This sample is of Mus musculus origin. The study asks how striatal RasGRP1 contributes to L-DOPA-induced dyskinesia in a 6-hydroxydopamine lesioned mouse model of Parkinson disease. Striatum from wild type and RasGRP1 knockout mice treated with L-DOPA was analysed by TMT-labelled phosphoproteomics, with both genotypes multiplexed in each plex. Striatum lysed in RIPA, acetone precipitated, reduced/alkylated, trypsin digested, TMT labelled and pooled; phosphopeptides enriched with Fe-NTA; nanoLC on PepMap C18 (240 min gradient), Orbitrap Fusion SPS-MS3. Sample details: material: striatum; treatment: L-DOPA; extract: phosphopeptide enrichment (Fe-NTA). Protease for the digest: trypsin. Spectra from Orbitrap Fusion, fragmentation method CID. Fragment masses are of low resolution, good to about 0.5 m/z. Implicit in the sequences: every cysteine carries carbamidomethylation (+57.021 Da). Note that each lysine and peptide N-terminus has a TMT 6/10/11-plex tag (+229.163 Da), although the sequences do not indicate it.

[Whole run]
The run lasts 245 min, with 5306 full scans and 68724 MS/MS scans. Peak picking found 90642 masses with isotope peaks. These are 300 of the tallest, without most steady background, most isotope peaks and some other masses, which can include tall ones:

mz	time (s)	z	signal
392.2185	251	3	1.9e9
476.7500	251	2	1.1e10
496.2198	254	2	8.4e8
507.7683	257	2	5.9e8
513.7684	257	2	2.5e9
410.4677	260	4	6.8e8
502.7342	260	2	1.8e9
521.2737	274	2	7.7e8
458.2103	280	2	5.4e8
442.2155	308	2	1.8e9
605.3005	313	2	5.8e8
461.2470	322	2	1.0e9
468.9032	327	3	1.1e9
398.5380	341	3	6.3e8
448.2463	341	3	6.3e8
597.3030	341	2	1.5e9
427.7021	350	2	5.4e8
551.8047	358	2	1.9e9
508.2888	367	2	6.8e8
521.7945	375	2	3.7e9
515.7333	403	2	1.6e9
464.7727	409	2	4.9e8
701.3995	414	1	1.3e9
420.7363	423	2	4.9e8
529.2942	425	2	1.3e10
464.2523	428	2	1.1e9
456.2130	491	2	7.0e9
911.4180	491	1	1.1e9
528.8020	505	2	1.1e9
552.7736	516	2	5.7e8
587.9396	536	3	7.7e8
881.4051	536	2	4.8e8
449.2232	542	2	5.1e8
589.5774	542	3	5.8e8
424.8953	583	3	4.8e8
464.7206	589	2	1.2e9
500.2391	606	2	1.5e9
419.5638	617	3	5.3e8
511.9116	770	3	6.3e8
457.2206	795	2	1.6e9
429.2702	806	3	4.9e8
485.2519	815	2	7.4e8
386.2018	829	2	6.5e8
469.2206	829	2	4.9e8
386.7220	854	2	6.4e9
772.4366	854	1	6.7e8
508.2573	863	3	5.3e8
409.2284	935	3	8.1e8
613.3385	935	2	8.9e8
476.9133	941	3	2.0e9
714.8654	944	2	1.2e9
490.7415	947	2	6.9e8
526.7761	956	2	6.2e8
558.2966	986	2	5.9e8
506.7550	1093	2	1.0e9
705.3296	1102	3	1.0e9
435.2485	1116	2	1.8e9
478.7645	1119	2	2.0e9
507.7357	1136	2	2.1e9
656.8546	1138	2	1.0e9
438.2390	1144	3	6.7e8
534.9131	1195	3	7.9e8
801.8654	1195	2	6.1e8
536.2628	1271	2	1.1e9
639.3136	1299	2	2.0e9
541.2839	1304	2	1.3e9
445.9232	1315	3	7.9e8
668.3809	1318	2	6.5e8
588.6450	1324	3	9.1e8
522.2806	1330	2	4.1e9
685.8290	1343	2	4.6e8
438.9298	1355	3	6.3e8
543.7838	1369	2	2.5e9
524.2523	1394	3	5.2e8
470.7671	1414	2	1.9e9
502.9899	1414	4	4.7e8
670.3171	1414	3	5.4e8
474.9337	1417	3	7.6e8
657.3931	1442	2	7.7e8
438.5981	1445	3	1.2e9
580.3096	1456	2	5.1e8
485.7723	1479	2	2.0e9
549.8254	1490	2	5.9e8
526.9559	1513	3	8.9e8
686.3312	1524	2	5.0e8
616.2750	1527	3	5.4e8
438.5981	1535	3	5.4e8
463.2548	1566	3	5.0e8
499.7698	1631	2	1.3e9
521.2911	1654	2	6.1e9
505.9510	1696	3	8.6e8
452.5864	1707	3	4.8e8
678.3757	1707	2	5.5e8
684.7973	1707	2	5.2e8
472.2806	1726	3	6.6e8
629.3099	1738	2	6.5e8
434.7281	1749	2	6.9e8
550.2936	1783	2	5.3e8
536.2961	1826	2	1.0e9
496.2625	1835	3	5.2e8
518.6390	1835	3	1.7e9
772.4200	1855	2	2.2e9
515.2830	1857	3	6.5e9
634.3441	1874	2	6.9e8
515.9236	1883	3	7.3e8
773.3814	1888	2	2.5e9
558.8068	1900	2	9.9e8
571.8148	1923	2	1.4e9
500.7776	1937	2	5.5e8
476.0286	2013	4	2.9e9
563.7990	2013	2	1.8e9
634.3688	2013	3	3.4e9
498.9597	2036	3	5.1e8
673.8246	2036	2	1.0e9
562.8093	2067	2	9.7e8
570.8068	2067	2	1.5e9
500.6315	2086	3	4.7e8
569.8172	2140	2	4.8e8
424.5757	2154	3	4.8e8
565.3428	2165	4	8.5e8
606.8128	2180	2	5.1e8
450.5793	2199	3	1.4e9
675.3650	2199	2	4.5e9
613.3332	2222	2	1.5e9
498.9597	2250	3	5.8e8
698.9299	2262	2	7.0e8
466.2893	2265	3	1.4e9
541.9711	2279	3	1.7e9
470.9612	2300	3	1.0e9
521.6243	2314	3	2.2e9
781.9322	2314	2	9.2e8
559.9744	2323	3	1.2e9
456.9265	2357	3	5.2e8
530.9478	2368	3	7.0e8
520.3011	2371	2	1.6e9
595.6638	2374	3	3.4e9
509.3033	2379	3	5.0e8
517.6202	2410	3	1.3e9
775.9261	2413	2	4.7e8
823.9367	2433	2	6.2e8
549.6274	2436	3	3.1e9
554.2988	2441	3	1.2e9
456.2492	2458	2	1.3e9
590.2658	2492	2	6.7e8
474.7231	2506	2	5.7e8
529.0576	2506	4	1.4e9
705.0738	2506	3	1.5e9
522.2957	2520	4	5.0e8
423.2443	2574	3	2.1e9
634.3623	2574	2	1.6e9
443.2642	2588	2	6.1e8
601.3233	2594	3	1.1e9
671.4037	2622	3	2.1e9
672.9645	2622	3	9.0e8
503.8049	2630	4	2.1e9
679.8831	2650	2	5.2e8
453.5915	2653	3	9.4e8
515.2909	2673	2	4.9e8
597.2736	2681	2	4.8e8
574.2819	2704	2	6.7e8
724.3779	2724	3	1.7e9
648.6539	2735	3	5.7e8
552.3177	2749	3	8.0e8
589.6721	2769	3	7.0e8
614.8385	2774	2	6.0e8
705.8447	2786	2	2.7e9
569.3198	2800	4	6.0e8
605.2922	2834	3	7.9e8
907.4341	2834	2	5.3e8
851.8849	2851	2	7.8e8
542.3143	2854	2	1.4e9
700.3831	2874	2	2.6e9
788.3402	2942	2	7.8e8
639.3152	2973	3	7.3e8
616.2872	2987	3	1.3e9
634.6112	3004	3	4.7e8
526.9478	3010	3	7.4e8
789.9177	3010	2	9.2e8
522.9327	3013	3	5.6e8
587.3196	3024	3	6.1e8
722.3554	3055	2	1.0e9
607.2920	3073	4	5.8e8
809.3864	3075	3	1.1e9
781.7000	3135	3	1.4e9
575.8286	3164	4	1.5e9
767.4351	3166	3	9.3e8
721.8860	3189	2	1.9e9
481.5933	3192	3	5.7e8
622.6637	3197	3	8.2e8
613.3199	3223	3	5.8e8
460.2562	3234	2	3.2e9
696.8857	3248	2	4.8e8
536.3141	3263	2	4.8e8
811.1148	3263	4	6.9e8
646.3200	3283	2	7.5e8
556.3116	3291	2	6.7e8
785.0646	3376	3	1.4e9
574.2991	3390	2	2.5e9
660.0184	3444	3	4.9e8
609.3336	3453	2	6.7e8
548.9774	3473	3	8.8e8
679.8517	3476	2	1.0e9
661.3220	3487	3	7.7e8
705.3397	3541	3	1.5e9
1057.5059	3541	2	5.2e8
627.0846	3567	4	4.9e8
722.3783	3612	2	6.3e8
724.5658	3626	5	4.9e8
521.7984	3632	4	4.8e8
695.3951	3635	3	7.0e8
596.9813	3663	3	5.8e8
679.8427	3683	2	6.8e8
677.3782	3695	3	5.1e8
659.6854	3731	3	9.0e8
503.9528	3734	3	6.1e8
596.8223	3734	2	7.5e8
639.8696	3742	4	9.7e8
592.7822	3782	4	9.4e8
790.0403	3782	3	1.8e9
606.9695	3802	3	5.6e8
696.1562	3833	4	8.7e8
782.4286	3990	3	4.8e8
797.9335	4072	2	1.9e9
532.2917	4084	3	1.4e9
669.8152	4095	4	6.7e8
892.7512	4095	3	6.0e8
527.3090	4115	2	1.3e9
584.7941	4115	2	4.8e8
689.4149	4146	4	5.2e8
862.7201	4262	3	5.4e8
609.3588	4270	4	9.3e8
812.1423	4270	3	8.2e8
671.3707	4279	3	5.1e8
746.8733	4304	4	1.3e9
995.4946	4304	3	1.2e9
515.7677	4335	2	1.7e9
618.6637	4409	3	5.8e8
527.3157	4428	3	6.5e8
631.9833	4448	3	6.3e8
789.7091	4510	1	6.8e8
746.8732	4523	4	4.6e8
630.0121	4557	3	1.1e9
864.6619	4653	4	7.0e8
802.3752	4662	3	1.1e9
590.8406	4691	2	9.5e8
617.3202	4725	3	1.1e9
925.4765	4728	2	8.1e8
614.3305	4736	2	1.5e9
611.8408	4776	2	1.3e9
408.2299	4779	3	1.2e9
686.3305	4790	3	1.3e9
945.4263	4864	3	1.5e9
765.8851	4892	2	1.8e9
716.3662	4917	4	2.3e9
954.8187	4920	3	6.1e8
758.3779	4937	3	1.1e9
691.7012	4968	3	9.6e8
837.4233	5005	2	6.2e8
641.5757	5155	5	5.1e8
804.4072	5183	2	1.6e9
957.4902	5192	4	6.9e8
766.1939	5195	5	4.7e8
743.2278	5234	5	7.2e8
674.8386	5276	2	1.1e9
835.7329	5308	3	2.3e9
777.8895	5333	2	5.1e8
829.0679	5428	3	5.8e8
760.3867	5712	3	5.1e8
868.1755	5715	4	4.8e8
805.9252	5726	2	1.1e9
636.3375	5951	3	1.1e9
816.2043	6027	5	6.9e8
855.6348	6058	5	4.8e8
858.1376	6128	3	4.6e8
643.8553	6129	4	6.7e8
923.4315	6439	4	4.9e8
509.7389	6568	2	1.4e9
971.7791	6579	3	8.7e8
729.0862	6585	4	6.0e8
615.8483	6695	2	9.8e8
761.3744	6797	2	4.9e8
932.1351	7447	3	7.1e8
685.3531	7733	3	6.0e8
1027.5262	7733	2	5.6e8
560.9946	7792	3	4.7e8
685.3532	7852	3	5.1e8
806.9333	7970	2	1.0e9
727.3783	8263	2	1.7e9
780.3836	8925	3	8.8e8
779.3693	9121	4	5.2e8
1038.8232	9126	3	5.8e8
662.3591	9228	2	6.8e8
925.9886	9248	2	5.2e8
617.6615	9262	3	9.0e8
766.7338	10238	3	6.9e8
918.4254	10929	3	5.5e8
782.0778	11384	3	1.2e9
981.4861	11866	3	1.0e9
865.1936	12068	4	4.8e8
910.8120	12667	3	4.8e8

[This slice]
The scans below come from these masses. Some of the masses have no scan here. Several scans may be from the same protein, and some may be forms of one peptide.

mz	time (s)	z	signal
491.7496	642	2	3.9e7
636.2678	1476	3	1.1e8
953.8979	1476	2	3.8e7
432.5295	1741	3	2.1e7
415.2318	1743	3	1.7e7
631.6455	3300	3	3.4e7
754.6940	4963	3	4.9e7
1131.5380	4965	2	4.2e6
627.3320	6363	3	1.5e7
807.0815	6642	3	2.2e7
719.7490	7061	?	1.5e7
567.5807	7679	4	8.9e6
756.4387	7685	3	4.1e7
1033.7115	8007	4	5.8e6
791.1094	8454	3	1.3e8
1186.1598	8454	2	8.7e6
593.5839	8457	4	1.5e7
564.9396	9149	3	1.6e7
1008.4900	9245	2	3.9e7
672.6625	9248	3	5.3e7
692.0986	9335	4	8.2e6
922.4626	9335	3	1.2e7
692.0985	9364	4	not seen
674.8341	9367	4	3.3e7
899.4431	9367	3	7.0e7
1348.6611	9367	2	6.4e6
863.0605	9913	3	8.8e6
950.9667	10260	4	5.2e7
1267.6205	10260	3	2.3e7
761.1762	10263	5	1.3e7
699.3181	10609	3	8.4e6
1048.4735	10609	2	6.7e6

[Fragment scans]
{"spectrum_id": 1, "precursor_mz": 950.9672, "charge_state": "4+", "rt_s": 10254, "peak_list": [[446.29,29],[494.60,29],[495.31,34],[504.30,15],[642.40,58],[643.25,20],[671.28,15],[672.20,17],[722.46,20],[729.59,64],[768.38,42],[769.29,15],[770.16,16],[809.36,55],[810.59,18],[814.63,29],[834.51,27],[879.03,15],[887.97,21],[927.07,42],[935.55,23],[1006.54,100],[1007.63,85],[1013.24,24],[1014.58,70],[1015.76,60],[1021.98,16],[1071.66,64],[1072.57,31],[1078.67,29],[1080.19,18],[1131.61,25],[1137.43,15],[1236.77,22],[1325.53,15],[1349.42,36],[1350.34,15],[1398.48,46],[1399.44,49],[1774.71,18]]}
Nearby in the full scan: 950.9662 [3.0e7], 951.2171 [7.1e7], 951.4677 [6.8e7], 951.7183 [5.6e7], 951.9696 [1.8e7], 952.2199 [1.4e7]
What each peak is:
- 1006.54: b8
- 1014.58: y19^2
- 1071.66: b19^2
- 729.59: y7
- 642.40: y6
- 1398.48: y26^2
- 1349.42: y26-H3PO4^2 or y25^2
- 1078.67: y20^2
- 446.29: y4
- 834.51: b6
- 1131.61: y11
- 1013.24: b18-H2O^2
- 935.55: b7
- 643.25: y6 M+1
- 1021.98: b18^2
Candidates, best first:
#1 SSPGLYTAPVQDSLQPTAVS(ph)PTYSSDISPVSPSR | uncertain
#2 SSPGLYTAPVQDSLQPTAVSPTYSSDIS(ph)PVSPSR | outside chance
#3 SSPGLYTAPVQDSLQPTAVSPT(ph)YSSDISPVSPSR | outside chance
#4 SSPGLYTAPVQDSLQPTAVSPTY(ph)SSDISPVSPSR | outside chance
Too few site-determining ions to place the modification firmly.
Protein: Synaptopodin (Synpo, Q8CC35), if the peptide is right

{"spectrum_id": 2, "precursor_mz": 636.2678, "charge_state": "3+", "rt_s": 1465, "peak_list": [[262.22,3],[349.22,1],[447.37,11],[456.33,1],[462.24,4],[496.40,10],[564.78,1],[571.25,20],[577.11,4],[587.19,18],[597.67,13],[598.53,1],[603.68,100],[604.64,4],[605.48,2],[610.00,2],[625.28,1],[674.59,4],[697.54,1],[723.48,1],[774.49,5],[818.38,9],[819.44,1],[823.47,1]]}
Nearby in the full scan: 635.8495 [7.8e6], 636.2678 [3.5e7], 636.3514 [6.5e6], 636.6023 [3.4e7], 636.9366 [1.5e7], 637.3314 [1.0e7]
What each peak is:
- 603.68: p-H3PO4^3
- 496.40: b7-H3PO4^2
- 818.38: y8
- 774.49: b13-H3PO4^2
- 674.59: b11-H3PO4^2
- 462.24: y4
- 577.11: y5
- 262.22: y2
- 819.44: y8 M+1
Candidates, best first:
#1 S(ph)GSRPQS(ph)PSGDAESR | uncertain
#2 SGS(ph)RPQS(ph)PSGDAESR | outside chance
Too few site-determining ions to place the modification firmly.
Protein: Kelch repeat and BTB domain-containing protein 11 (Kbtbd11, Q8BNW9)

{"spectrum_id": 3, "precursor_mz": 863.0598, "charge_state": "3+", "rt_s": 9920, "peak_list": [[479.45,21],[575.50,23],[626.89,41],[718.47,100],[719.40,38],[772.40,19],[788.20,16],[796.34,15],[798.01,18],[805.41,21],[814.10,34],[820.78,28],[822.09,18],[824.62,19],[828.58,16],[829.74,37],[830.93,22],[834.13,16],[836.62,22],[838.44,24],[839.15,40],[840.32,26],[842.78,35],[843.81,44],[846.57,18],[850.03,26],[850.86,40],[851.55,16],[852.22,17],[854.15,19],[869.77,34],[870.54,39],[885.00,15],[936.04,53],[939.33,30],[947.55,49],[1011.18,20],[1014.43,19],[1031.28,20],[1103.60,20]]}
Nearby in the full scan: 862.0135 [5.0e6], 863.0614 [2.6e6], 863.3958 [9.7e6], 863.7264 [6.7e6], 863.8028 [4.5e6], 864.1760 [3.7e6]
What each peak is:
- 718.47: y5
- 719.40: y5 M+1
- 869.77: b13^2
- 820.78: b13-H3PO4^2
- 805.41: b12^2
- 796.34: b12-H2O^2
Candidates, best first:
#1 SGS(ph)IDDSFTDFQEMPASSK | outside chance
#2 SGSIDDS(ph)FTDFQEMPASSK | outside chance
#3 SGSIDDSFT(ph)DFQEMPASSK | outside chance
Too few site-determining ions to place the modification firmly.
Protein: Synergin gamma (Synrg, Q5SV85), if the peptide is right

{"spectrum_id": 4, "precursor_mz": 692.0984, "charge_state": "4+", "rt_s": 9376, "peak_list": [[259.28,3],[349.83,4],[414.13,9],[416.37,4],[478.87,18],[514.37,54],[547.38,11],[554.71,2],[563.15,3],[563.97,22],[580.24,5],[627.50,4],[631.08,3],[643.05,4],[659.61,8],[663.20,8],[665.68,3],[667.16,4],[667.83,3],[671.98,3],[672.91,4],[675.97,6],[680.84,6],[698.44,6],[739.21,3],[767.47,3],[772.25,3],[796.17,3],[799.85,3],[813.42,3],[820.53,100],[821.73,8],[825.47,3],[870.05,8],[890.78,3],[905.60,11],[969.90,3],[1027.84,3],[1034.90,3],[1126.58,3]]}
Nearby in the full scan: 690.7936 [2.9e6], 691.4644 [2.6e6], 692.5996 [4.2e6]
What each peak is:
- 820.53: y11^2
- 514.37: b9^2
- 563.97: b10^2
- 478.87: b8^2
- 547.38: y11^3
- 905.60: y13^2
- 414.13: b7^2
- 870.05: y12^2
- 627.50: b5
- 1126.58: b10
- 969.90: y14^2
Candidates, best first:
#1 ASPAAAEEAVPEWASCLKS(ph)PR | favoured
#2 ASPAAAEEAVPEWAS(ph)CLKSPR | outside chance
Too few site-determining ions to place the modification firmly.
Protein: Synaptopodin (Synpo, Q8CC35)

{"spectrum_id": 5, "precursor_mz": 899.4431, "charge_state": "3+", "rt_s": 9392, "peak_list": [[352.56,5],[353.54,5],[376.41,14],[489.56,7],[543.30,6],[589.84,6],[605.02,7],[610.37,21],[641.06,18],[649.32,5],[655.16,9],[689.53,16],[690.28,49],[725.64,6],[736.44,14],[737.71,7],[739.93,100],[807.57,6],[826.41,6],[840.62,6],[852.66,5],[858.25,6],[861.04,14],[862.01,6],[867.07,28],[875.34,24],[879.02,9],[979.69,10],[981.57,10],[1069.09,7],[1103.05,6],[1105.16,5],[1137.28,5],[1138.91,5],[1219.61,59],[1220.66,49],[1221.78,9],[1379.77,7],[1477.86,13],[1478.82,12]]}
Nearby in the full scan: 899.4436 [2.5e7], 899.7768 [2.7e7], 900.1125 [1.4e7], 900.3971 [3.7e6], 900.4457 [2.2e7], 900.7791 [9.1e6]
What each peak is:
- 1219.61: y8
- 690.28: b11^2
- 1220.66: y8 M+1
- 867.07: p-H3PO4^3
- 610.37: y8^2
- 641.06: b11-H3PO4^2
- 736.44: y4
- 376.41: y1
- 1477.86: b12
- 1478.82: b12 M+1
- 979.69: y16^2
- 489.56: y2
- 1379.77: b12-H3PO4
- 807.57: y5
- 589.84: b9^2
- 852.66: b14^2
- 649.32: y3
Candidates, best first:
#1 DRAS(ph)PAAAEEAVPEWASCLK | secure
Protein: Synaptopodin (Synpo, Q8CC35)

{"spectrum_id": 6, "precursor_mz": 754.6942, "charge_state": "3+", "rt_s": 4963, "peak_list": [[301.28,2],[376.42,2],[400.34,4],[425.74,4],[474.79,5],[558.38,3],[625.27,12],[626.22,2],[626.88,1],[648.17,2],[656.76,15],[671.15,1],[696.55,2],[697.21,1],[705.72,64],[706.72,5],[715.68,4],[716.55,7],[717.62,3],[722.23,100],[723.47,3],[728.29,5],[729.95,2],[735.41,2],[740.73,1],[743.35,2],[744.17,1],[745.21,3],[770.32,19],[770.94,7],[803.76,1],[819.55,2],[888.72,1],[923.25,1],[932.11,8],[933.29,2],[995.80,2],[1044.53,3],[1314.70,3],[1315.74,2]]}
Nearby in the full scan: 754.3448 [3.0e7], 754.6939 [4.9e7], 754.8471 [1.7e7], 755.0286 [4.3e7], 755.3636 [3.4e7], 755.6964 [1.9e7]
What each peak is:
- 722.23: p-H3PO4^3
- 770.32: b13-H3PO4^2
- 625.27: y5
- 400.34: y3
- 425.74: y7-H3PO4^2
- 1314.70: b11
- 558.38: b3
- 1044.53: b17^2
- 1315.74: b11 M+1
- 301.28: b1
- 626.22: y5 M+1
Candidates, best first:
#1 AWAPPASSMADRS(ph)PQPQR | secure
Protein: Synaptopodin (Synpo, Q8CC35)

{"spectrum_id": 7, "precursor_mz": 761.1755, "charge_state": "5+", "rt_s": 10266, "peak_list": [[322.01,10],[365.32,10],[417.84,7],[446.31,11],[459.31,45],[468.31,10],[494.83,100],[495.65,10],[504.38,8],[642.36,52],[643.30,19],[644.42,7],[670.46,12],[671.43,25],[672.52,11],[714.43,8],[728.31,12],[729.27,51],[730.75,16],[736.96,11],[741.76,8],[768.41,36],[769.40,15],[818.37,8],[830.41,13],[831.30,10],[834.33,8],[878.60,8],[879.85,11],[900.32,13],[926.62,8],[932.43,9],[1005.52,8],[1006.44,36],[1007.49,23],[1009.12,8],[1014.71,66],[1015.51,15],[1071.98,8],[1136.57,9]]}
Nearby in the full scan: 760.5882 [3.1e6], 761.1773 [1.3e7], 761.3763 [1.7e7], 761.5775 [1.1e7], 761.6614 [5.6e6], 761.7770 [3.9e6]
What each peak is:
- 1014.71: y19^2
- 642.36: y6
- 729.27: y7
- 1006.44: b8
- 671.43: b5
- 1007.49: b8 M+1
- 643.30: y6 M+1
- 830.41: y15^2
- 446.31: y4
- 879.85: y16^2
- 672.52: b5 M+1
- 322.01: y6^2
- 365.32: y7^2
- 468.31: b7^2
- 1071.98: b19^2
- 834.33: b6
- 1005.52: y19-H2O^2
- 741.76: p-H3PO4^5
- 417.84: b6^2
Candidates, best first:
#1 SSPGLYTAPVQDSLQPTAVS(ph)PTYSSDISPVSPSR as its M+1 isotope | outside chance
#2 SSPGLYTAPVQDSLQPTAVSPTYSS(ph)DISPVSPSR as its M+1 isotope | outside chance
#3 SSPGLYTAPVQDSLQPTAVSPTYS(ph)SDISPVSPSR as its M+1 isotope | outside chance
#4 SSPGLYTAPVQDSLQPTAVSPTYSSDIS(ph)PVSPSR as its M+1 isotope | outside chance
Too few site-determining ions to place the modification firmly.
Protein: Synaptopodin (Synpo, Q8CC35), if the peptide is right

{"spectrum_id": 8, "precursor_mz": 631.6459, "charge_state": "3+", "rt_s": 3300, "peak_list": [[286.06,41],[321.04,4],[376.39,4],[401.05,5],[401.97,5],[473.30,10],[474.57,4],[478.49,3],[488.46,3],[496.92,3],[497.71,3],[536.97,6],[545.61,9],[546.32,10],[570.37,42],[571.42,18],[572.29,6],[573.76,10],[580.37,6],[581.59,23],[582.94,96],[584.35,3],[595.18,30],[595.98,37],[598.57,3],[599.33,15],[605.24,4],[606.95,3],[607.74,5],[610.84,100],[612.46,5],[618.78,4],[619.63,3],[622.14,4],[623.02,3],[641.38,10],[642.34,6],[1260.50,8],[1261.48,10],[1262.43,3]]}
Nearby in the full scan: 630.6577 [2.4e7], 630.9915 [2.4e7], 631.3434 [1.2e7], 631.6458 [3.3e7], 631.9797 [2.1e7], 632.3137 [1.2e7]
What each peak is:
- 286.06: y2-H2O
- 595.98: y12^2
- 595.18: b11^2
- 1261.48: y13
- 473.30: y4-NH3
- 545.61: b10^2
- 536.97: b10-H2O^2
- 1262.43: y13 M+1
Candidates, best first:
#1 MAEAASGAGDVTLEGER | probable
Protein: Anoctamin-8 (Ano8, Q6PB70)

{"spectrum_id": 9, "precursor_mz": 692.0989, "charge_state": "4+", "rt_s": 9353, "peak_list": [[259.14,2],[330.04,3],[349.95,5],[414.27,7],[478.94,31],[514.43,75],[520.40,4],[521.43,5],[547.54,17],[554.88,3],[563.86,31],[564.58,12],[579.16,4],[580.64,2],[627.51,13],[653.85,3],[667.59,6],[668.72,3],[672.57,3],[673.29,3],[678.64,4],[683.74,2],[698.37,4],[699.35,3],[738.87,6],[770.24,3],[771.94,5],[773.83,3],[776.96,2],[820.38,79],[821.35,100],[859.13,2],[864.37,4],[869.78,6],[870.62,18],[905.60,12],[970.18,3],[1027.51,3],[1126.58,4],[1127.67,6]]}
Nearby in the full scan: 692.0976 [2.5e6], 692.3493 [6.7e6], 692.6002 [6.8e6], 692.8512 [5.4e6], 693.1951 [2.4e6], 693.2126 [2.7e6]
What each peak is:
- 821.35: y12-H3PO4^2
- 820.38: y11^2
- 514.43: b9^2
- 563.86: b10^2
- 478.94: b8^2
- 547.54: y11^3
- 627.51: b5
- 905.60: y13^2
- 1126.58: b10
- 970.18: y14^2
- 554.88: b10-H2O^2
- 1027.51: b9
Candidates, best first:
#1 ASPAAAEEAVPEWASCLKS(ph)PR | favoured
#2 ASPAAAEEAVPEWAS(ph)CLKSPR | outside chance
Too few site-determining ions to place the modification firmly.
Protein: Synaptopodin (Synpo, Q8CC35)

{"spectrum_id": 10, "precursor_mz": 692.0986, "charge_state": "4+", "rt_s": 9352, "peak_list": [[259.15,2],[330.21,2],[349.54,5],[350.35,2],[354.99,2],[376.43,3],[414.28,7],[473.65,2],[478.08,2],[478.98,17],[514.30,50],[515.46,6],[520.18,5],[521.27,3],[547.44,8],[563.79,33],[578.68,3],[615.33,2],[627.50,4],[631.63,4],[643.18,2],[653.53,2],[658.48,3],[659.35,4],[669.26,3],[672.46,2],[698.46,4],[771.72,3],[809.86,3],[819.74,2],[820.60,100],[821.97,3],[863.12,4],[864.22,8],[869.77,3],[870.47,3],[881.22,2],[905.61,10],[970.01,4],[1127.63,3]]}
What each peak is:
- 820.60: y11^2
- 514.30: b9^2
- 563.79: b10^2
- 478.98: b8^2
- 905.61: y13^2
- 547.44: y11^3
- 627.50: b5
- 970.01: y14^2
- 658.48: y9-H3PO4^2
Candidates, best first:
#1 ASPAAAEEAVPEWASCLKS(ph)PR | favoured
#2 ASPAAAEEAVPEWAS(ph)CLKSPR | outside chance
Too few site-determining ions to place the modification firmly.
Protein: Synaptopodin (Synpo, Q8CC35)

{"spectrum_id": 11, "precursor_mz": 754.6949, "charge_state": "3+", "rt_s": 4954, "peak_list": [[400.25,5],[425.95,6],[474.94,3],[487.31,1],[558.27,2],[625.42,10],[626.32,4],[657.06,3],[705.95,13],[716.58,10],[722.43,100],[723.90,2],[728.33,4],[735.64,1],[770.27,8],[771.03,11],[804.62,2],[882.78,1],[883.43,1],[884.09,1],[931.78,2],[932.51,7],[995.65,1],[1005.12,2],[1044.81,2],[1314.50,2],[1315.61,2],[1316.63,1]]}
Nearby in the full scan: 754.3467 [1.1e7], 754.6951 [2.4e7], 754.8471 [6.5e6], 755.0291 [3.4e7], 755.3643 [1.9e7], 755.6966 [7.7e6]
The same precursor as scan 6 and at about the same time. Recurring here: scan 6's b3, b11, y3 and y5.
What each peak is:
- 722.43: p-H3PO4^3
- 625.42: y5
- 770.27: b13-H3PO4^2
- 425.95: y7-H3PO4^2
- 400.25: y3
- 626.32: y5 M+1
- 558.27: b3
- 1314.50: b11
- 487.31: b2
Candidates, best first:
#1 AWAPPASSMADRS(ph)PQPQR | secure
Protein: Synaptopodin (Synpo, Q8CC35)

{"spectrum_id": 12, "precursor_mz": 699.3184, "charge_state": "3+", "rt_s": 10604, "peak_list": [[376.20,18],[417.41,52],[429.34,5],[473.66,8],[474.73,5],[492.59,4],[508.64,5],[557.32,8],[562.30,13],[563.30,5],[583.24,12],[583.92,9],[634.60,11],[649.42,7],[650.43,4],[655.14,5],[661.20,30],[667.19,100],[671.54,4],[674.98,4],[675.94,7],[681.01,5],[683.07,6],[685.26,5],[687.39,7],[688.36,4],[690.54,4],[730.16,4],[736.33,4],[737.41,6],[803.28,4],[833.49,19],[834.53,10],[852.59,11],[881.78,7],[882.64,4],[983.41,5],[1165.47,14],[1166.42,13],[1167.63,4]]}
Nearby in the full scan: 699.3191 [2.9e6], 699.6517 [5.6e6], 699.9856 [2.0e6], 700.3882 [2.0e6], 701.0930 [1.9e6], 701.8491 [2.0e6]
What each peak is:
- 417.41: y5^2
- 833.49: y5
- 376.20: y1
- 1165.47: b8-H3PO4
- 562.30: y2
- 583.24: b8-H3PO4^2
- 834.53: y5 M+1
- 473.66: y6^2
- 557.32: y7^2
- 649.42: y3
- 983.41: b6
- 563.30: y2 M+1
- 681.01: b9^2
- 736.33: y4
Candidates, best first:
#1 CPS(ph)PTMS(ph)LPSSWK | probable
Protein: Synaptopodin (Synpo, Q8CC35)

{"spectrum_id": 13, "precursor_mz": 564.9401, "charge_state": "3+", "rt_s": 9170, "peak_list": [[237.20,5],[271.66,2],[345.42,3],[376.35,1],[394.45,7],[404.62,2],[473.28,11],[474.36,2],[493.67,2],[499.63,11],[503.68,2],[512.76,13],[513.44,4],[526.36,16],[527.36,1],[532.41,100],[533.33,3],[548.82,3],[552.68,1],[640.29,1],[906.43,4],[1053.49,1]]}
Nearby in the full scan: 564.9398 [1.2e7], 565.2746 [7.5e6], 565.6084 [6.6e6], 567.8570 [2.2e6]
What each peak is: -
Candidates, best first: not identified

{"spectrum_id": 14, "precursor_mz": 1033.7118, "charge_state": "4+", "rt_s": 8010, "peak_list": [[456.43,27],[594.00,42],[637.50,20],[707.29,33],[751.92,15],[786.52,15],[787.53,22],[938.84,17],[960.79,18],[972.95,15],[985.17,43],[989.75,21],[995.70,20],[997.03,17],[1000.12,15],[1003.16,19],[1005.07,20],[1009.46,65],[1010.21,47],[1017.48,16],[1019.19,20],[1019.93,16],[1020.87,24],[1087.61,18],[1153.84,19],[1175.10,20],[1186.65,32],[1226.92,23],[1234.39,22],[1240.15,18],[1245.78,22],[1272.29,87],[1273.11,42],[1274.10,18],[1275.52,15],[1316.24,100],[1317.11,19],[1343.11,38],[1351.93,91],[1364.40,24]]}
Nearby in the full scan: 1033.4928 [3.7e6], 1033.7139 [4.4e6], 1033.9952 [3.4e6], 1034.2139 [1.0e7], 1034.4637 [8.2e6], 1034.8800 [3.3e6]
What each peak is:
- 1272.29: y22^2
- 1009.46: p-H3PO4^4
- 594.00: b8^2
- 1186.65: b8
- 456.43: y4
- 637.50: b9^2
- 1087.61: b7
- 1017.48: y9-H2O
- 786.52: b5
Candidates, best first:
#1 VVETQWDVSSAASPESPEECARPEEPAS(ph)PEDPPSR | uncertain
#2 VVETQWDVSSAASPES(ph)PEECARPEEPASPEDPPSR | outside chance
Too few site-determining ions to place the modification firmly.
Protein: Kelch repeat and BTB domain-containing protein 11 (Kbtbd11, Q8BNW9), if the peptide is right

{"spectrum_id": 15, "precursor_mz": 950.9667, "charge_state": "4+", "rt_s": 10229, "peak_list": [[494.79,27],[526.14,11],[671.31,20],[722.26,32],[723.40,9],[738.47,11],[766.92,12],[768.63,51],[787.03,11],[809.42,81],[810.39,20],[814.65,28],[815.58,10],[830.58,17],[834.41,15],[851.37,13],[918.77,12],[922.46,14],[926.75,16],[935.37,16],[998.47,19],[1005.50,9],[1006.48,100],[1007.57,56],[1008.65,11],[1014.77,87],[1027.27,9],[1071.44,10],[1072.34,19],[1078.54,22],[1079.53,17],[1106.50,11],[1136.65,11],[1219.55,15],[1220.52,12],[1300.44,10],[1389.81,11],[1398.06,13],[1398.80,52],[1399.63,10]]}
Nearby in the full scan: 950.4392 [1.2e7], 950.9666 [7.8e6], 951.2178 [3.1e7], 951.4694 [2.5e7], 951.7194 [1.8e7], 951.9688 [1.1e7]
What each peak is:
- 1006.48: b8
- 1014.77: y19^2
- 809.42: y7
- 1007.57: b8 M+1
- 722.26: y6
- 1078.54: y20^2
- 810.39: y7 M+1
- 671.31: b5
- 935.37: b7
- 926.75: p-H3PO4^4
- 834.41: b6
- 922.46: y8
- 1398.06: y26^2
- 787.03: y14^2
- 526.14: y4
- 738.47: y13^2
- 1071.44: b19^2
- 1300.44: y24^2 or y25-H3PO4^2
- 1005.50: y19-H2O^2
- 723.40: y6 M+1
Candidates, best first:
#1 SSPGLYTAPVQDSLQPTAVSPTYSSDISPVS(ph)PSR | favoured
#2 SSPGLYTAPVQDSLQPTAVSPTYSSDISPVSPS(ph)R | outside chance
Too few site-determining ions to place the modification firmly.
Protein: Synaptopodin (Synpo, Q8CC35)

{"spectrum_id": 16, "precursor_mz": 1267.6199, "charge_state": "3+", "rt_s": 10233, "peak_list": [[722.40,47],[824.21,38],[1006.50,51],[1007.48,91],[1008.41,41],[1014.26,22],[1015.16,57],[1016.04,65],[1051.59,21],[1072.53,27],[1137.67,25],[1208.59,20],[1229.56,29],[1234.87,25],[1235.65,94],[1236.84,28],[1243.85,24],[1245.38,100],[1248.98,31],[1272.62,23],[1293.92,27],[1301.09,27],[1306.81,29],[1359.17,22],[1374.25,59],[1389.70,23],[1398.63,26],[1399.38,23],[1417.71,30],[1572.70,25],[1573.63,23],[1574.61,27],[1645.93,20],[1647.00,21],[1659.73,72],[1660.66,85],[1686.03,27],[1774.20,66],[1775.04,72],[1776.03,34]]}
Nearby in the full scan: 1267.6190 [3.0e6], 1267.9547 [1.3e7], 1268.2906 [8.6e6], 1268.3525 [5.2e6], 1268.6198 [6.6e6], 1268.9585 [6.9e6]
What each peak is:
- 1659.73: y15
- 1006.50: b8
- 722.40: y6
- 1398.63: y26^2
- 1572.70: y14
- 1234.87: p-H3PO4^3
- 1573.63: y14 M+1
- 1647.00: b14 M+1
- 1645.93: b14
Candidates, best first:
#1 SSPGLYTAPVQDSLQPTAVSPTYSSDISPVS(ph)PSR | favoured
#2 SSPGLYTAPVQDSLQPTAVSPTYSSDISPVSPS(ph)R | outside chance
#3 SSPGLYTAPVQDSLQPTAVSPTYSSDIS(ph)PVSPSR | outside chance
Too few site-determining ions to place the modification firmly.
Protein: Synaptopodin (Synpo, Q8CC35)

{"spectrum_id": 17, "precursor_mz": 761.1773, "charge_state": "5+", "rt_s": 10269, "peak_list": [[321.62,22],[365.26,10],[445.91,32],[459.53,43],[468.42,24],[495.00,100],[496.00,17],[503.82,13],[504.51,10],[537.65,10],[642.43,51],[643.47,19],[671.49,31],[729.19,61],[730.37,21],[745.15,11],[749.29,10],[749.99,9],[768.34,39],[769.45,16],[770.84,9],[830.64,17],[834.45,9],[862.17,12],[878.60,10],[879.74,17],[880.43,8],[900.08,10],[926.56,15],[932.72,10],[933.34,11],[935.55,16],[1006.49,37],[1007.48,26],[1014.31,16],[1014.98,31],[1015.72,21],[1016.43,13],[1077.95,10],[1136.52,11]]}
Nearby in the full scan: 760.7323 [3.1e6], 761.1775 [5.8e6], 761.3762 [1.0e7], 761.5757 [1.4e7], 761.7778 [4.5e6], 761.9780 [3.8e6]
What each peak is:
- 729.19: y7
- 642.43: y6
- 1006.49: b8
- 445.91: y4
- 671.49: b5
- 1007.48: b8 M+1
- 468.42: b7^2
- 730.37: y7 M+1
- 643.47: y6 M+1
- 935.55: b7
- 365.26: y7^2
- 834.45: b6
Candidates, best first:
#1 SSPGLYTAPVQDSLQPTAVS(ph)PTYSSDISPVSPSR as its M+1 isotope | outside chance
#2 SSPGLYTAPVQDSLQPTAVSPTYSS(ph)DISPVSPSR as its M+1 isotope | outside chance
#3 SSPGLYTAPVQDSLQPTAVSPTYS(ph)SDISPVSPSR as its M+1 isotope | outside chance
#4 SSPGLYTAPVQDSLQPTAVSPT(ph)YSSDISPVSPSR as its M+1 isotope | outside chance
Too few site-determining ions to place the modification firmly.
Protein: Synaptopodin (Synpo, Q8CC35), if the peptide is right

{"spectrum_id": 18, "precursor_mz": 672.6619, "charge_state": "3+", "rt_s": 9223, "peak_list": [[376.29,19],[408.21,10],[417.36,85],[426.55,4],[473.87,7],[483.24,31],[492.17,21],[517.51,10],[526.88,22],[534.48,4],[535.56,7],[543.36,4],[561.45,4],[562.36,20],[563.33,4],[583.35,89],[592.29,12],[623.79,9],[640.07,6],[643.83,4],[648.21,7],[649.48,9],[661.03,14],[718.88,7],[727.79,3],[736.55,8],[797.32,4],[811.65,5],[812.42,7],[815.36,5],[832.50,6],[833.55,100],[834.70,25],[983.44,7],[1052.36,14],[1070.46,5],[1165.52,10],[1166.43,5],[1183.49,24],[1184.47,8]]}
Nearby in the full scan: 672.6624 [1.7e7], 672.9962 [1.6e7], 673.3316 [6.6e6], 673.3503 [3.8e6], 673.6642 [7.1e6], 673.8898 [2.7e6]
Relative to scan 12, the neutral mass is about 79.97 Da lighter. The peaks in common include scan 12's b6, y1, y2, y3, y4, y5, y5^2 and y6^2. Shifted by that mass, divided by the ion's charge: that scan's y7^2 to 517.51.
What each peak is:
- 833.55: y5
- 417.36: y5^2
- 483.24: b6-H2O^2
- 834.70: y5 M+1
- 1183.49: b8
- 526.88: b7-H2O^2
- 492.17: b6^2
- 562.36: y2
- 376.29: y1
- 1052.36: b7-H2O
- 592.29: b8^2
- 1165.52: b8-H2O
- 517.51: y7^2
- 649.48: y3
- 1184.47: b8 M+1
- 736.55: y4
- 983.44: b6
- 718.88: b11-H2O^2
- 473.87: y6^2
- 1166.43: b8-H2O M+1
- 1070.46: b7
- 543.36: b8-H3PO4^2
- 563.33: y2 M+1
- 727.79: b11^2
Candidates, best first:
#1 CPS(ph)PTMSLPSSWK | probable
#2 CPSPT(ph)MSLPSSWK | outside chance
Too few site-determining ions to place the modification firmly.
Protein: Synaptopodin (Synpo, Q8CC35)

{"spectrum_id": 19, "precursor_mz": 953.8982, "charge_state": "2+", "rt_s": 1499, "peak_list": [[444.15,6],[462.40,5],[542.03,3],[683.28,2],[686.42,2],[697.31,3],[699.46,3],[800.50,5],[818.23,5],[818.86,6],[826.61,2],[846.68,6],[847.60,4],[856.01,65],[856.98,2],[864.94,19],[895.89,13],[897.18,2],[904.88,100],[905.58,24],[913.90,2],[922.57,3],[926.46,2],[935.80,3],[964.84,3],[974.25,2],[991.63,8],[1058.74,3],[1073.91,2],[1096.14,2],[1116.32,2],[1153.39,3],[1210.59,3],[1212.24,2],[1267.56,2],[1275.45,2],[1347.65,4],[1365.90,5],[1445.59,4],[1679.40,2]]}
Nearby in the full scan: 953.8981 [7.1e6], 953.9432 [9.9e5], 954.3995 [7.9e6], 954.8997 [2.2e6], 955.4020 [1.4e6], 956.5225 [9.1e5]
What each peak is:
- 904.88: p-H3PO4^2
- 905.58: b6-NH3
- 991.63: b7-H3PO4
- 462.40: y4
- 800.50: y8-H2O
- 1445.59: b11
- 1347.65: b11-H3PO4
- 922.57: b6
- 1210.59: y11
- 697.31: b4
Candidates, best first:
#1 SGS(ph)RPQS(ph)PSGDAESR | outside chance
#2 S(ph)GSRPQS(ph)PSGDAESR | outside chance
#3 SGS(ph)RPQSPSGDAES(ph)R | outside chance
#4 S(ph)GSRPQSPSGDAES(ph)R | outside chance
Too few site-determining ions to place the modification firmly.
Protein: Kelch repeat and BTB domain-containing protein 11 (Kbtbd11, Q8BNW9)

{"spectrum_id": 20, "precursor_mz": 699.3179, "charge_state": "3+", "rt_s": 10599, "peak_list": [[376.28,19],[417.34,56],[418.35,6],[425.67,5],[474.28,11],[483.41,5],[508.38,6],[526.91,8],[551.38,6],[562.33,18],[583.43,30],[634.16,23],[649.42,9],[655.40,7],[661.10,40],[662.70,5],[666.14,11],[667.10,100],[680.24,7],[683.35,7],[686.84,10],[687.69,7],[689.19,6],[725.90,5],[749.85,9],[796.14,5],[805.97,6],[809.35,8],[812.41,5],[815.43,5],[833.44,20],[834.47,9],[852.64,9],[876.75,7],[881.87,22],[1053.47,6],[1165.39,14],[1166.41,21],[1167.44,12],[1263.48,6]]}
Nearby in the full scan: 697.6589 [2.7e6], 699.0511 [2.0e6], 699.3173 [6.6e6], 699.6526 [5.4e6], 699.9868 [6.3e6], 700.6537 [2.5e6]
Same precursor as scan 12 and at about the same time. Shared peaks include that scan's y1, y2, y3, y5 and y5^2.
What each peak is:
- 667.10: p-H3PO4^3
- 417.34: y5^2
- 583.43: b8-H3PO4^2
- 833.44: y5
- 376.28: y1
- 562.33: y2
- 474.28: y6^2
- 834.47: y5 M+1
- 649.42: y3
- 526.91: b7-H3PO4^2
- 508.38: y7-H3PO4^2
- 1263.48: b8
- 483.41: b6-H2O^2
- 815.43: y5-H2O
Candidates, best first:
#1 CPS(ph)PTMS(ph)LPSSWK | uncertain
#2 CPS(ph)PT(ph)MSLPSSWK | outside chance
Too few site-determining ions to place the modification firmly.
Protein: Synaptopodin (Synpo, Q8CC35)

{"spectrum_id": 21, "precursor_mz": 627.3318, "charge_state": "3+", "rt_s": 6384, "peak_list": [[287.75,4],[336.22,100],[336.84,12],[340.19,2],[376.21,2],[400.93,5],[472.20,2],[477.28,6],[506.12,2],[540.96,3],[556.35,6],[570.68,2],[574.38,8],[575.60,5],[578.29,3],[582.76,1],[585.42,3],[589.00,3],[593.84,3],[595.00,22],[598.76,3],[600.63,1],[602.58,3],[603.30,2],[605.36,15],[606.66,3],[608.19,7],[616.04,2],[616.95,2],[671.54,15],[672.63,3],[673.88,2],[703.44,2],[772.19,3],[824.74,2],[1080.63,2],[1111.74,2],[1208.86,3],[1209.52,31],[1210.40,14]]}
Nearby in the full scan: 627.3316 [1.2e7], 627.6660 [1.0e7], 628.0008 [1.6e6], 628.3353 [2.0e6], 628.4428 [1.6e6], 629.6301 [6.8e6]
What each peak is:
- 336.22: y4^2
- 1209.52: b9
- 595.00: p-H3PO4^3
- 605.36: b9^2
- 671.54: y4
- 1210.40: b9 M+1
- 574.38: y3
- 477.28: y2
- 400.93: y5^2
- 287.75: y3^2
- 672.63: y4 M+1
- 506.12: y7^2
Candidates, best first:
#1 TADSVS(ph)PLEPPTK | probable
Protein: Synergin gamma (Synrg, Q5SV85)

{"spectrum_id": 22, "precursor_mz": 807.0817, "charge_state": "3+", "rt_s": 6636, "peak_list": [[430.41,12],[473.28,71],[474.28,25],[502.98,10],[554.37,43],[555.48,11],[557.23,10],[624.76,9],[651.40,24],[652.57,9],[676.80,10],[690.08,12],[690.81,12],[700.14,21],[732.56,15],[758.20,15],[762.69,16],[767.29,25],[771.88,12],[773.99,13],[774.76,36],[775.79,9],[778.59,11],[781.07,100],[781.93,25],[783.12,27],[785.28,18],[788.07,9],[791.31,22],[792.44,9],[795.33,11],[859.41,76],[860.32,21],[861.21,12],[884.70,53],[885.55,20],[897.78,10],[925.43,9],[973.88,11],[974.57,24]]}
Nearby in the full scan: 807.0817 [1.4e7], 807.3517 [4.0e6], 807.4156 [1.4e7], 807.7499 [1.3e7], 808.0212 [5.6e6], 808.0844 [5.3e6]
What each peak is: -
Candidates, best first: unidentified

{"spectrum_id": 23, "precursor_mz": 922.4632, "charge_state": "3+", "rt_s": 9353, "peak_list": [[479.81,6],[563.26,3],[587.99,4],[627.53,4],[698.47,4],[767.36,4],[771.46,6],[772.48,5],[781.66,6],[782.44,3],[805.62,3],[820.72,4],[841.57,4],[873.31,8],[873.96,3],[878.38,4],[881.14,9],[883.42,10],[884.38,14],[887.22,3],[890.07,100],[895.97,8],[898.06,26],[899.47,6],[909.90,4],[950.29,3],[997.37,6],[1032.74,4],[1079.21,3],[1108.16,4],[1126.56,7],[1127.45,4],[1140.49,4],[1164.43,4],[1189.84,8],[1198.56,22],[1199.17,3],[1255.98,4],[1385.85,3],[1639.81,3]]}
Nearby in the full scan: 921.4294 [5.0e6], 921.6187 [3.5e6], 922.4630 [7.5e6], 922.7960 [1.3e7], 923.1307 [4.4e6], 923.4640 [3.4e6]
What each peak is:
- 890.07: p-H3PO4^3
- 1198.56: b19-H3PO4^2
- 1189.84: y19^2
- 1126.56: b10
- 771.46: y11-H3PO4^2
- 1127.45: b10 M+1
- 627.53: b5
- 1164.43: b18^2
- 1140.49: y19-H3PO4^2
- 805.62: b14^2
- 1639.81: y11
Candidates, best first:
#1 ASPAAAEEAVPEWASCLKS(ph)PR | probable
#2 ASPAAAEEAVPEWAS(ph)CLKSPR | outside chance
Too few site-determining ions to place the modification firmly.
Protein: Synaptopodin (Synpo, Q8CC35)

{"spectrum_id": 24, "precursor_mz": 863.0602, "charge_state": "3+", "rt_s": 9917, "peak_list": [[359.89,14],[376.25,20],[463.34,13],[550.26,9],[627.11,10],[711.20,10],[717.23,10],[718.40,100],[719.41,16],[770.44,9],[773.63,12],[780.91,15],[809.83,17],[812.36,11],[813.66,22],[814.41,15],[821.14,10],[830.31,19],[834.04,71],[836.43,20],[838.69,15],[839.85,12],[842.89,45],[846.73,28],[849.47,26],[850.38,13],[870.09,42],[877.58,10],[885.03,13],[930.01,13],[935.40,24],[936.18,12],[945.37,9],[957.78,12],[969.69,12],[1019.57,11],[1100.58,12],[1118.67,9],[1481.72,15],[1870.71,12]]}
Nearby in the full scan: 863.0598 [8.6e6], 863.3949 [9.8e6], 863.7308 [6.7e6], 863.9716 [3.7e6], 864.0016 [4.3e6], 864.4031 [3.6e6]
What each peak is:
- 718.40: y5
- 870.09: b13^2
- 849.47: y6
- 935.40: b14^2 or b15-H3PO4^2
- 376.25: y1
- 830.31: p-H3PO4^3
- 719.41: y5 M+1
- 1481.72: b11
- 359.89: y5^2
- 850.38: y6 M+1
- 463.34: y2
- 1019.57: b16^2
- 627.11: y9^2
- 821.14: b13-H3PO4^2
- 550.26: y3
Candidates, best first:
#1 SGS(ph)IDDSFTDFQEMPASSK | uncertain
#2 SGSIDDS(ph)FTDFQEMPASSK | outside chance
#3 S(ph)GSIDDSFTDFQEMPASSK | outside chance
Too few site-determining ions to place the modification firmly.
Protein: Synergin gamma (Synrg, Q5SV85)

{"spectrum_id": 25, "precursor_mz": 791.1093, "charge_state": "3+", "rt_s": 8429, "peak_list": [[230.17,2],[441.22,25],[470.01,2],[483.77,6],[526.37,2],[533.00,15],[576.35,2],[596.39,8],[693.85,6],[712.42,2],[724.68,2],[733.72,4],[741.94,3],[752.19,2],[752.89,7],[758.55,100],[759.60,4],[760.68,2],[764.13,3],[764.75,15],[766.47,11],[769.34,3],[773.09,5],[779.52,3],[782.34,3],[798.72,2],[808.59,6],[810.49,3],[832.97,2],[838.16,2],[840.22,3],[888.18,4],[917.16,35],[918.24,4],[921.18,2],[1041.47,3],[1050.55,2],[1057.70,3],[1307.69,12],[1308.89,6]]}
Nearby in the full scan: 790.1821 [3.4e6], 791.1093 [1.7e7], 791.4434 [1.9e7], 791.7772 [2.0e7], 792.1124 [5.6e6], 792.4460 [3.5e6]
What each peak is:
- 758.55: p-H3PO4^3
- 917.16: y15^2
- 441.22: b3-H3PO4
- 533.00: b6^2
- 1307.69: y12
- 596.39: y5
- 808.59: y7
- 1308.89: y12 M+1
- 483.77: b6-H3PO4^2
- 733.72: b11-H3PO4^2
- 888.18: b14-H3PO4^2
- 832.97: y13^2
Candidates, best first:
#1 AAS(ph)PAKPSSLDLVPNLPR | probable
Protein: Synaptopodin (Synpo, Q8CC35)

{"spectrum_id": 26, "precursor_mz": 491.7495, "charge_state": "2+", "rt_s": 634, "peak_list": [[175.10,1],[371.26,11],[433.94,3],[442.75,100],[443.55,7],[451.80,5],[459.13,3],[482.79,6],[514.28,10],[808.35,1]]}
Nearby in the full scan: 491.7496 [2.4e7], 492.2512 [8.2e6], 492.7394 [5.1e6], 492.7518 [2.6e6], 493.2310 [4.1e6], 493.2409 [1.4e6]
What each peak is: -
Candidates, best first: unknown

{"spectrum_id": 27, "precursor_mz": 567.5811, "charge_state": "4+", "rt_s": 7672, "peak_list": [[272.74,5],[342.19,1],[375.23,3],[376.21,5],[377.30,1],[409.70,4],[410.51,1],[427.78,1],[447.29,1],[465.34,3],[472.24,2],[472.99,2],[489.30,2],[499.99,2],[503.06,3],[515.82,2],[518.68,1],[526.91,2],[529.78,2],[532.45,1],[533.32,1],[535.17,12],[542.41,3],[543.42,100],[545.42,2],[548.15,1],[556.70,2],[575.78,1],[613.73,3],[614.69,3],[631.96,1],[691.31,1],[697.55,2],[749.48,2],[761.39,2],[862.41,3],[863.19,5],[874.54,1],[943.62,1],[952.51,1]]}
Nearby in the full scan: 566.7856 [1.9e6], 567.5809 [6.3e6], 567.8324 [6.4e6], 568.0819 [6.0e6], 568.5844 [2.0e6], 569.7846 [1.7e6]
What each peak is:
- 543.42: p-H3PO4^4
- 376.21: y1
- 272.74: y3^2
- 409.70: y7^3
- 465.34: y8^3
- 613.73: y7^2
- 503.06: y9^3
- 377.30: y1 M+1
Candidates, best first:
#1 PSLYALS(ph)PVKEPAK | secure
Protein: Synaptopodin (Synpo, Q8CC35)

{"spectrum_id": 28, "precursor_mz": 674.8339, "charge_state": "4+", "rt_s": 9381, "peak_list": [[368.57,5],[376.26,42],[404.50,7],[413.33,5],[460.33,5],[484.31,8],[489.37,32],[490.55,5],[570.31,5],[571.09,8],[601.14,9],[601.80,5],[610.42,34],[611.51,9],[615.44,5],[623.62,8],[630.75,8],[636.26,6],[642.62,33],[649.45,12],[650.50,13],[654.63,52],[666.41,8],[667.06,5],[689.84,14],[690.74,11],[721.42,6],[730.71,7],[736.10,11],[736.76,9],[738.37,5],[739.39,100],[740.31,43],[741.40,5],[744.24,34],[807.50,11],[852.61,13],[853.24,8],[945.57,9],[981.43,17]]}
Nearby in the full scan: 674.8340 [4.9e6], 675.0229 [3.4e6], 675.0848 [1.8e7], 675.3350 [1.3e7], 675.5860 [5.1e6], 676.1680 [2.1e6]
The same neutral mass as scan 5, in a different charge state and at about the same time. Shared peaks include scan 5's b11^2, b14^2, y1, y2, y3, y5 and y8^2.
What each peak is:
- 739.39: b4 or b12^2
- 654.63: b10^2
- 376.26: y1
- 610.42: y8^2
- 489.37: y2
- 981.43: b16^2
- 689.84: b11^2
- 852.61: b14^2
- 650.50: p-H3PO4^4
- 649.45: y3
- 807.50: y5
- 945.57: b15^2
- 484.31: b2-NH3
- 404.50: y5^2
- 721.42: b4-H2O
- 490.55: y2 M+1
- 738.37: b5-H3PO4
Candidates, best first:
#1 DRAS(ph)PAAAEEAVPEWASCLK | secure
Protein: Synaptopodin (Synpo, Q8CC35)

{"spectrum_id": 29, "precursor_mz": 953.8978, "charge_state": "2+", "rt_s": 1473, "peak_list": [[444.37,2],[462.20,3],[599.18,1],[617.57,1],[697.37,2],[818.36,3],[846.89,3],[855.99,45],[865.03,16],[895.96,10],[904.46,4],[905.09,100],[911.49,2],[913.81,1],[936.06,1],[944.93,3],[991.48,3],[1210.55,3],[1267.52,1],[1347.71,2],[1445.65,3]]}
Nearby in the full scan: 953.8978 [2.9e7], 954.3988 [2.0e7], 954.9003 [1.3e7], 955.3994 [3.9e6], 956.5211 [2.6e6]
What each peak is:
- 905.09: p-H3PO4^2
- 904.46: b6-H2O
- 1210.55: y11
- 462.20: y4
- 1445.65: b11
- 818.36: y8
- 944.93: p-H2O^2
- 991.48: b7-H3PO4
- 1347.71: b11-H3PO4
- 697.37: b4
Candidates, best first:
#1 SGS(ph)RPQS(ph)PSGDAESR | outside chance
#2 S(ph)GSRPQS(ph)PSGDAESR | outside chance
Too few site-determining ions to place the modification firmly.
Protein: Kelch repeat and BTB domain-containing protein 11 (Kbtbd11, Q8BNW9), if the peptide is right

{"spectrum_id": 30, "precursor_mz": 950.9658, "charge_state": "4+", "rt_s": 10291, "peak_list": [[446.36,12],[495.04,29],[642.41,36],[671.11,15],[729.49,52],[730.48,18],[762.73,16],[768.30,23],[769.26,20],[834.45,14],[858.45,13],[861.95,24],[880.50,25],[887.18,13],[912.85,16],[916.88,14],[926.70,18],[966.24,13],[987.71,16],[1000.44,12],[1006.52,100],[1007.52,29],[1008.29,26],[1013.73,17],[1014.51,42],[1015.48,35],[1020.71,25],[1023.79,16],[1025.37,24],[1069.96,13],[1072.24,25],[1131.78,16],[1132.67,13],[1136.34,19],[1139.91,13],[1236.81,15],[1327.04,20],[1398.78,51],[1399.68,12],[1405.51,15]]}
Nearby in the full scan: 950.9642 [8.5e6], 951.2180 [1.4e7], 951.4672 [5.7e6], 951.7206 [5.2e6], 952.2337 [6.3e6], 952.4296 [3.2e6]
What each peak is:
- 1006.52: b8
- 729.49: y7
- 1014.51: y19^2
- 642.41: y6
- 1007.52: b8 M+1
- 926.70: p-H3PO4^4
- 730.48: y7 M+1
- 1131.78: y11
- 834.45: b6
- 1132.67: y11 M+1
- 966.24: y18^2
- 446.36: y4
Candidates, best first:
#1 SSPGLYTAPVQDSLQPTAVS(ph)PTYSSDISPVSPSR | favoured
#2 SSPGLYTAPVQDSLQPTAVSPT(ph)YSSDISPVSPSR | outside chance
#3 SSPGLYTAPVQDSLQPTAVSPTYSS(ph)DISPVSPSR | outside chance
Too few site-determining ions to place the modification firmly.
Protein: Synaptopodin (Synpo, Q8CC35), if the peptide is right

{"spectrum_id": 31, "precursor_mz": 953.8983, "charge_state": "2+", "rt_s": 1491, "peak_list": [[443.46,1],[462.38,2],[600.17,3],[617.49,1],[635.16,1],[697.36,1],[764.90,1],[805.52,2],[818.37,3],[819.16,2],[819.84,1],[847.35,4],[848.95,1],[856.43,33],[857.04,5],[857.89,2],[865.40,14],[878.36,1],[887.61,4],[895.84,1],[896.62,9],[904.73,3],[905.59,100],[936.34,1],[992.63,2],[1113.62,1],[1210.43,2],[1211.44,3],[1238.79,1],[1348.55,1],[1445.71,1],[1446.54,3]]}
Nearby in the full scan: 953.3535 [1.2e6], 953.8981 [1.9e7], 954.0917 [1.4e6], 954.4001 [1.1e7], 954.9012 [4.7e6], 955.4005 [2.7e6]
What each peak is:
- 887.61: y9-H3PO4
- 818.37: y8
- 1210.43: y11
- 443.46: b3-H3PO4
Candidates, best first:
#1 SGS(ph)RPQS(ph)PSGDAESR | uncertain
#2 S(ph)GSRPQS(ph)PSGDAESR | outside chance
Too few site-determining ions to place the modification firmly.
Protein: Kelch repeat and BTB domain-containing protein 11 (Kbtbd11, Q8BNW9), if the peptide is right

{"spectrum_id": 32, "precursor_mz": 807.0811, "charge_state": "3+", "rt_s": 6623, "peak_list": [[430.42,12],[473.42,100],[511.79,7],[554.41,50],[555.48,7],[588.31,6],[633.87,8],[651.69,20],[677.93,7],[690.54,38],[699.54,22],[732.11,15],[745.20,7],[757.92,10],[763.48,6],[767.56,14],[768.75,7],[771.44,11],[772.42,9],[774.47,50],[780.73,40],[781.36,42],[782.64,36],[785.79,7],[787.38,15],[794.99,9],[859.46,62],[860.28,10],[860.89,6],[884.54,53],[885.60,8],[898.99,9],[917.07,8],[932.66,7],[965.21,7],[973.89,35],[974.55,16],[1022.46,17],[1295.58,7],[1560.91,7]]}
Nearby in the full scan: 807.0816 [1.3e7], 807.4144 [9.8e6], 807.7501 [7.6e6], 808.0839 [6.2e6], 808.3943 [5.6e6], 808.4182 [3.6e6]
What each peak is:
- 473.42: y2
- 859.46: y6
- 884.54: y14^2
- 554.41: b3-H3PO4
- 774.47: p-H3PO4^3
- 781.36: b11^2
- 690.54: b10-H2O^2
- 973.89: b15^2 or b16-H3PO4^2
- 699.54: b10^2
- 1022.46: y7 or b16^2
- 787.38: y12^2
- 732.11: b11-H3PO4^2
- 430.42: y6^2
- 860.28: y6 M+1
- 633.87: b9-H2O^2
- 965.21: b15-H2O^2
- 511.79: y7^2
- 555.48: b3-H3PO4 M+1
- 1560.91: b11
- 588.31: y3
Candidates, best first:
#1 VRS(ph)PPSYSTLYPSSDPK | uncertain
#2 VRSPPSYS(ph)TLYPSSDPK | outside chance
#3 VRSPPSYST(ph)LYPSSDPK | outside chance
#4 VRSPPSY(ph)STLYPSSDPK | outside chance
Too few site-determining ions to place the modification firmly.
Protein: Synaptopodin (Synpo, Q8CC35)

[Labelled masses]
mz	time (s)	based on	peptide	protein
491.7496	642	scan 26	unknown	-
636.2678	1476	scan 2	S(ph)GSRPQS(ph)PSGDAESR (site uncertain)	Kbtbd11
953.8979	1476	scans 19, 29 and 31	SGS(ph)RPQS(ph)PSGDAESR (uncertain)	Kbtbd11, if the peptide is right
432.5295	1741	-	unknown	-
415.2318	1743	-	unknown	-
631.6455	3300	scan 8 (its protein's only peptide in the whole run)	MAEAASGAGDVTLEGER	Ano8 (rests on one peptide)
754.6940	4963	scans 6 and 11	AWAPPASSMADRS(ph)PQPQR	Synpo
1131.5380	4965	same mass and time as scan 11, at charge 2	AWAPPASSMADRS(ph)PQPQR	Synpo
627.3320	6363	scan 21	TADSVS(ph)PLEPPTK	Synrg
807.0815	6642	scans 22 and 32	VRS(ph)PPSYSTLYPSSDPK (site uncertain)	Synpo
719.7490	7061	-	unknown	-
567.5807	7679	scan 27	PSLYALS(ph)PVKEPAK	Synpo
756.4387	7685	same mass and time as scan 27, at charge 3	PSLYALS(ph)PVKEPAK	Synpo
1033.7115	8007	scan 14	VVETQWDVSSAASPESPEECARPEEPAS(ph)PEDPPSR (only a guess)	Kbtbd11, if the peptide is right
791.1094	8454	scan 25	AAS(ph)PAKPSSLDLVPNLPR	Synpo
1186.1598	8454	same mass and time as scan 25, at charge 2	AAS(ph)PAKPSSLDLVPNLPR	Synpo
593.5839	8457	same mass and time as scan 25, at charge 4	AAS(ph)PAKPSSLDLVPNLPR	Synpo
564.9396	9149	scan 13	unknown	-
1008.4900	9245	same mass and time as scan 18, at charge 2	CPS(ph)PTMSLPSSWK (site uncertain)	Synpo
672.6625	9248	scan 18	CPS(ph)PTMSLPSSWK (site uncertain)	Synpo
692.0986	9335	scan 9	ASPAAAEEAVPEWASCLKS(ph)PR (site uncertain)	Synpo
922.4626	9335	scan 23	ASPAAAEEAVPEWASCLKS(ph)PR (site uncertain)	Synpo
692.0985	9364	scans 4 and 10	ASPAAAEEAVPEWASCLKS(ph)PR (site uncertain)	Synpo
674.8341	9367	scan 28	DRAS(ph)PAAAEEAVPEWASCLK	Synpo
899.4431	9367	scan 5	DRAS(ph)PAAAEEAVPEWASCLK	Synpo
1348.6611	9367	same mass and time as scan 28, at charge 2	DRAS(ph)PAAAEEAVPEWASCLK	Synpo
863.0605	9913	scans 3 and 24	SGS(ph)IDDSFTDFQEMPASSK (site uncertain)	Synrg
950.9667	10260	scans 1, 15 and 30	SSPGLYTAPVQDSLQPTAVSPTYSSDISPVS(ph)PSR (site uncertain)	Synpo
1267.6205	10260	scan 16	SSPGLYTAPVQDSLQPTAVSPTYSSDISPVS(ph)PSR (site uncertain)	Synpo
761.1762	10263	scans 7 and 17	SSPGLYTAPVQDSLQPTAVS(ph)PTYSSDISPVSPSR as its M+1 isotope (only a guess)	Synpo, if the peptide is right
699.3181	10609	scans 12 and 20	CPS(ph)PTMS(ph)LPSSWK	Synpo
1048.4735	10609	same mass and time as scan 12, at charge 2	CPS(ph)PTMS(ph)LPSSWK	Synpo

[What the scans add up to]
- Scans 4, 5, 6, 9, 10, 11, 12, 15, 16, 18, 20, 23, 25, 27, 28 and 32: 8 peptides of Synaptopodin (Synpo, Q8CC35). These scans cover residues 500-517, 565-581, 669-691, 738-750, 799-812, 831-848 and 863-896 of its 929 residues. Scans 1, 7, 17 and 30 may belong here too.
- Scans 21 and 24: 2 peptides of Synergin gamma (Synrg, Q5SV85). These scans cover residues 465-483 and 571-583 of its 1306 residues. Scan 3 may belong here too.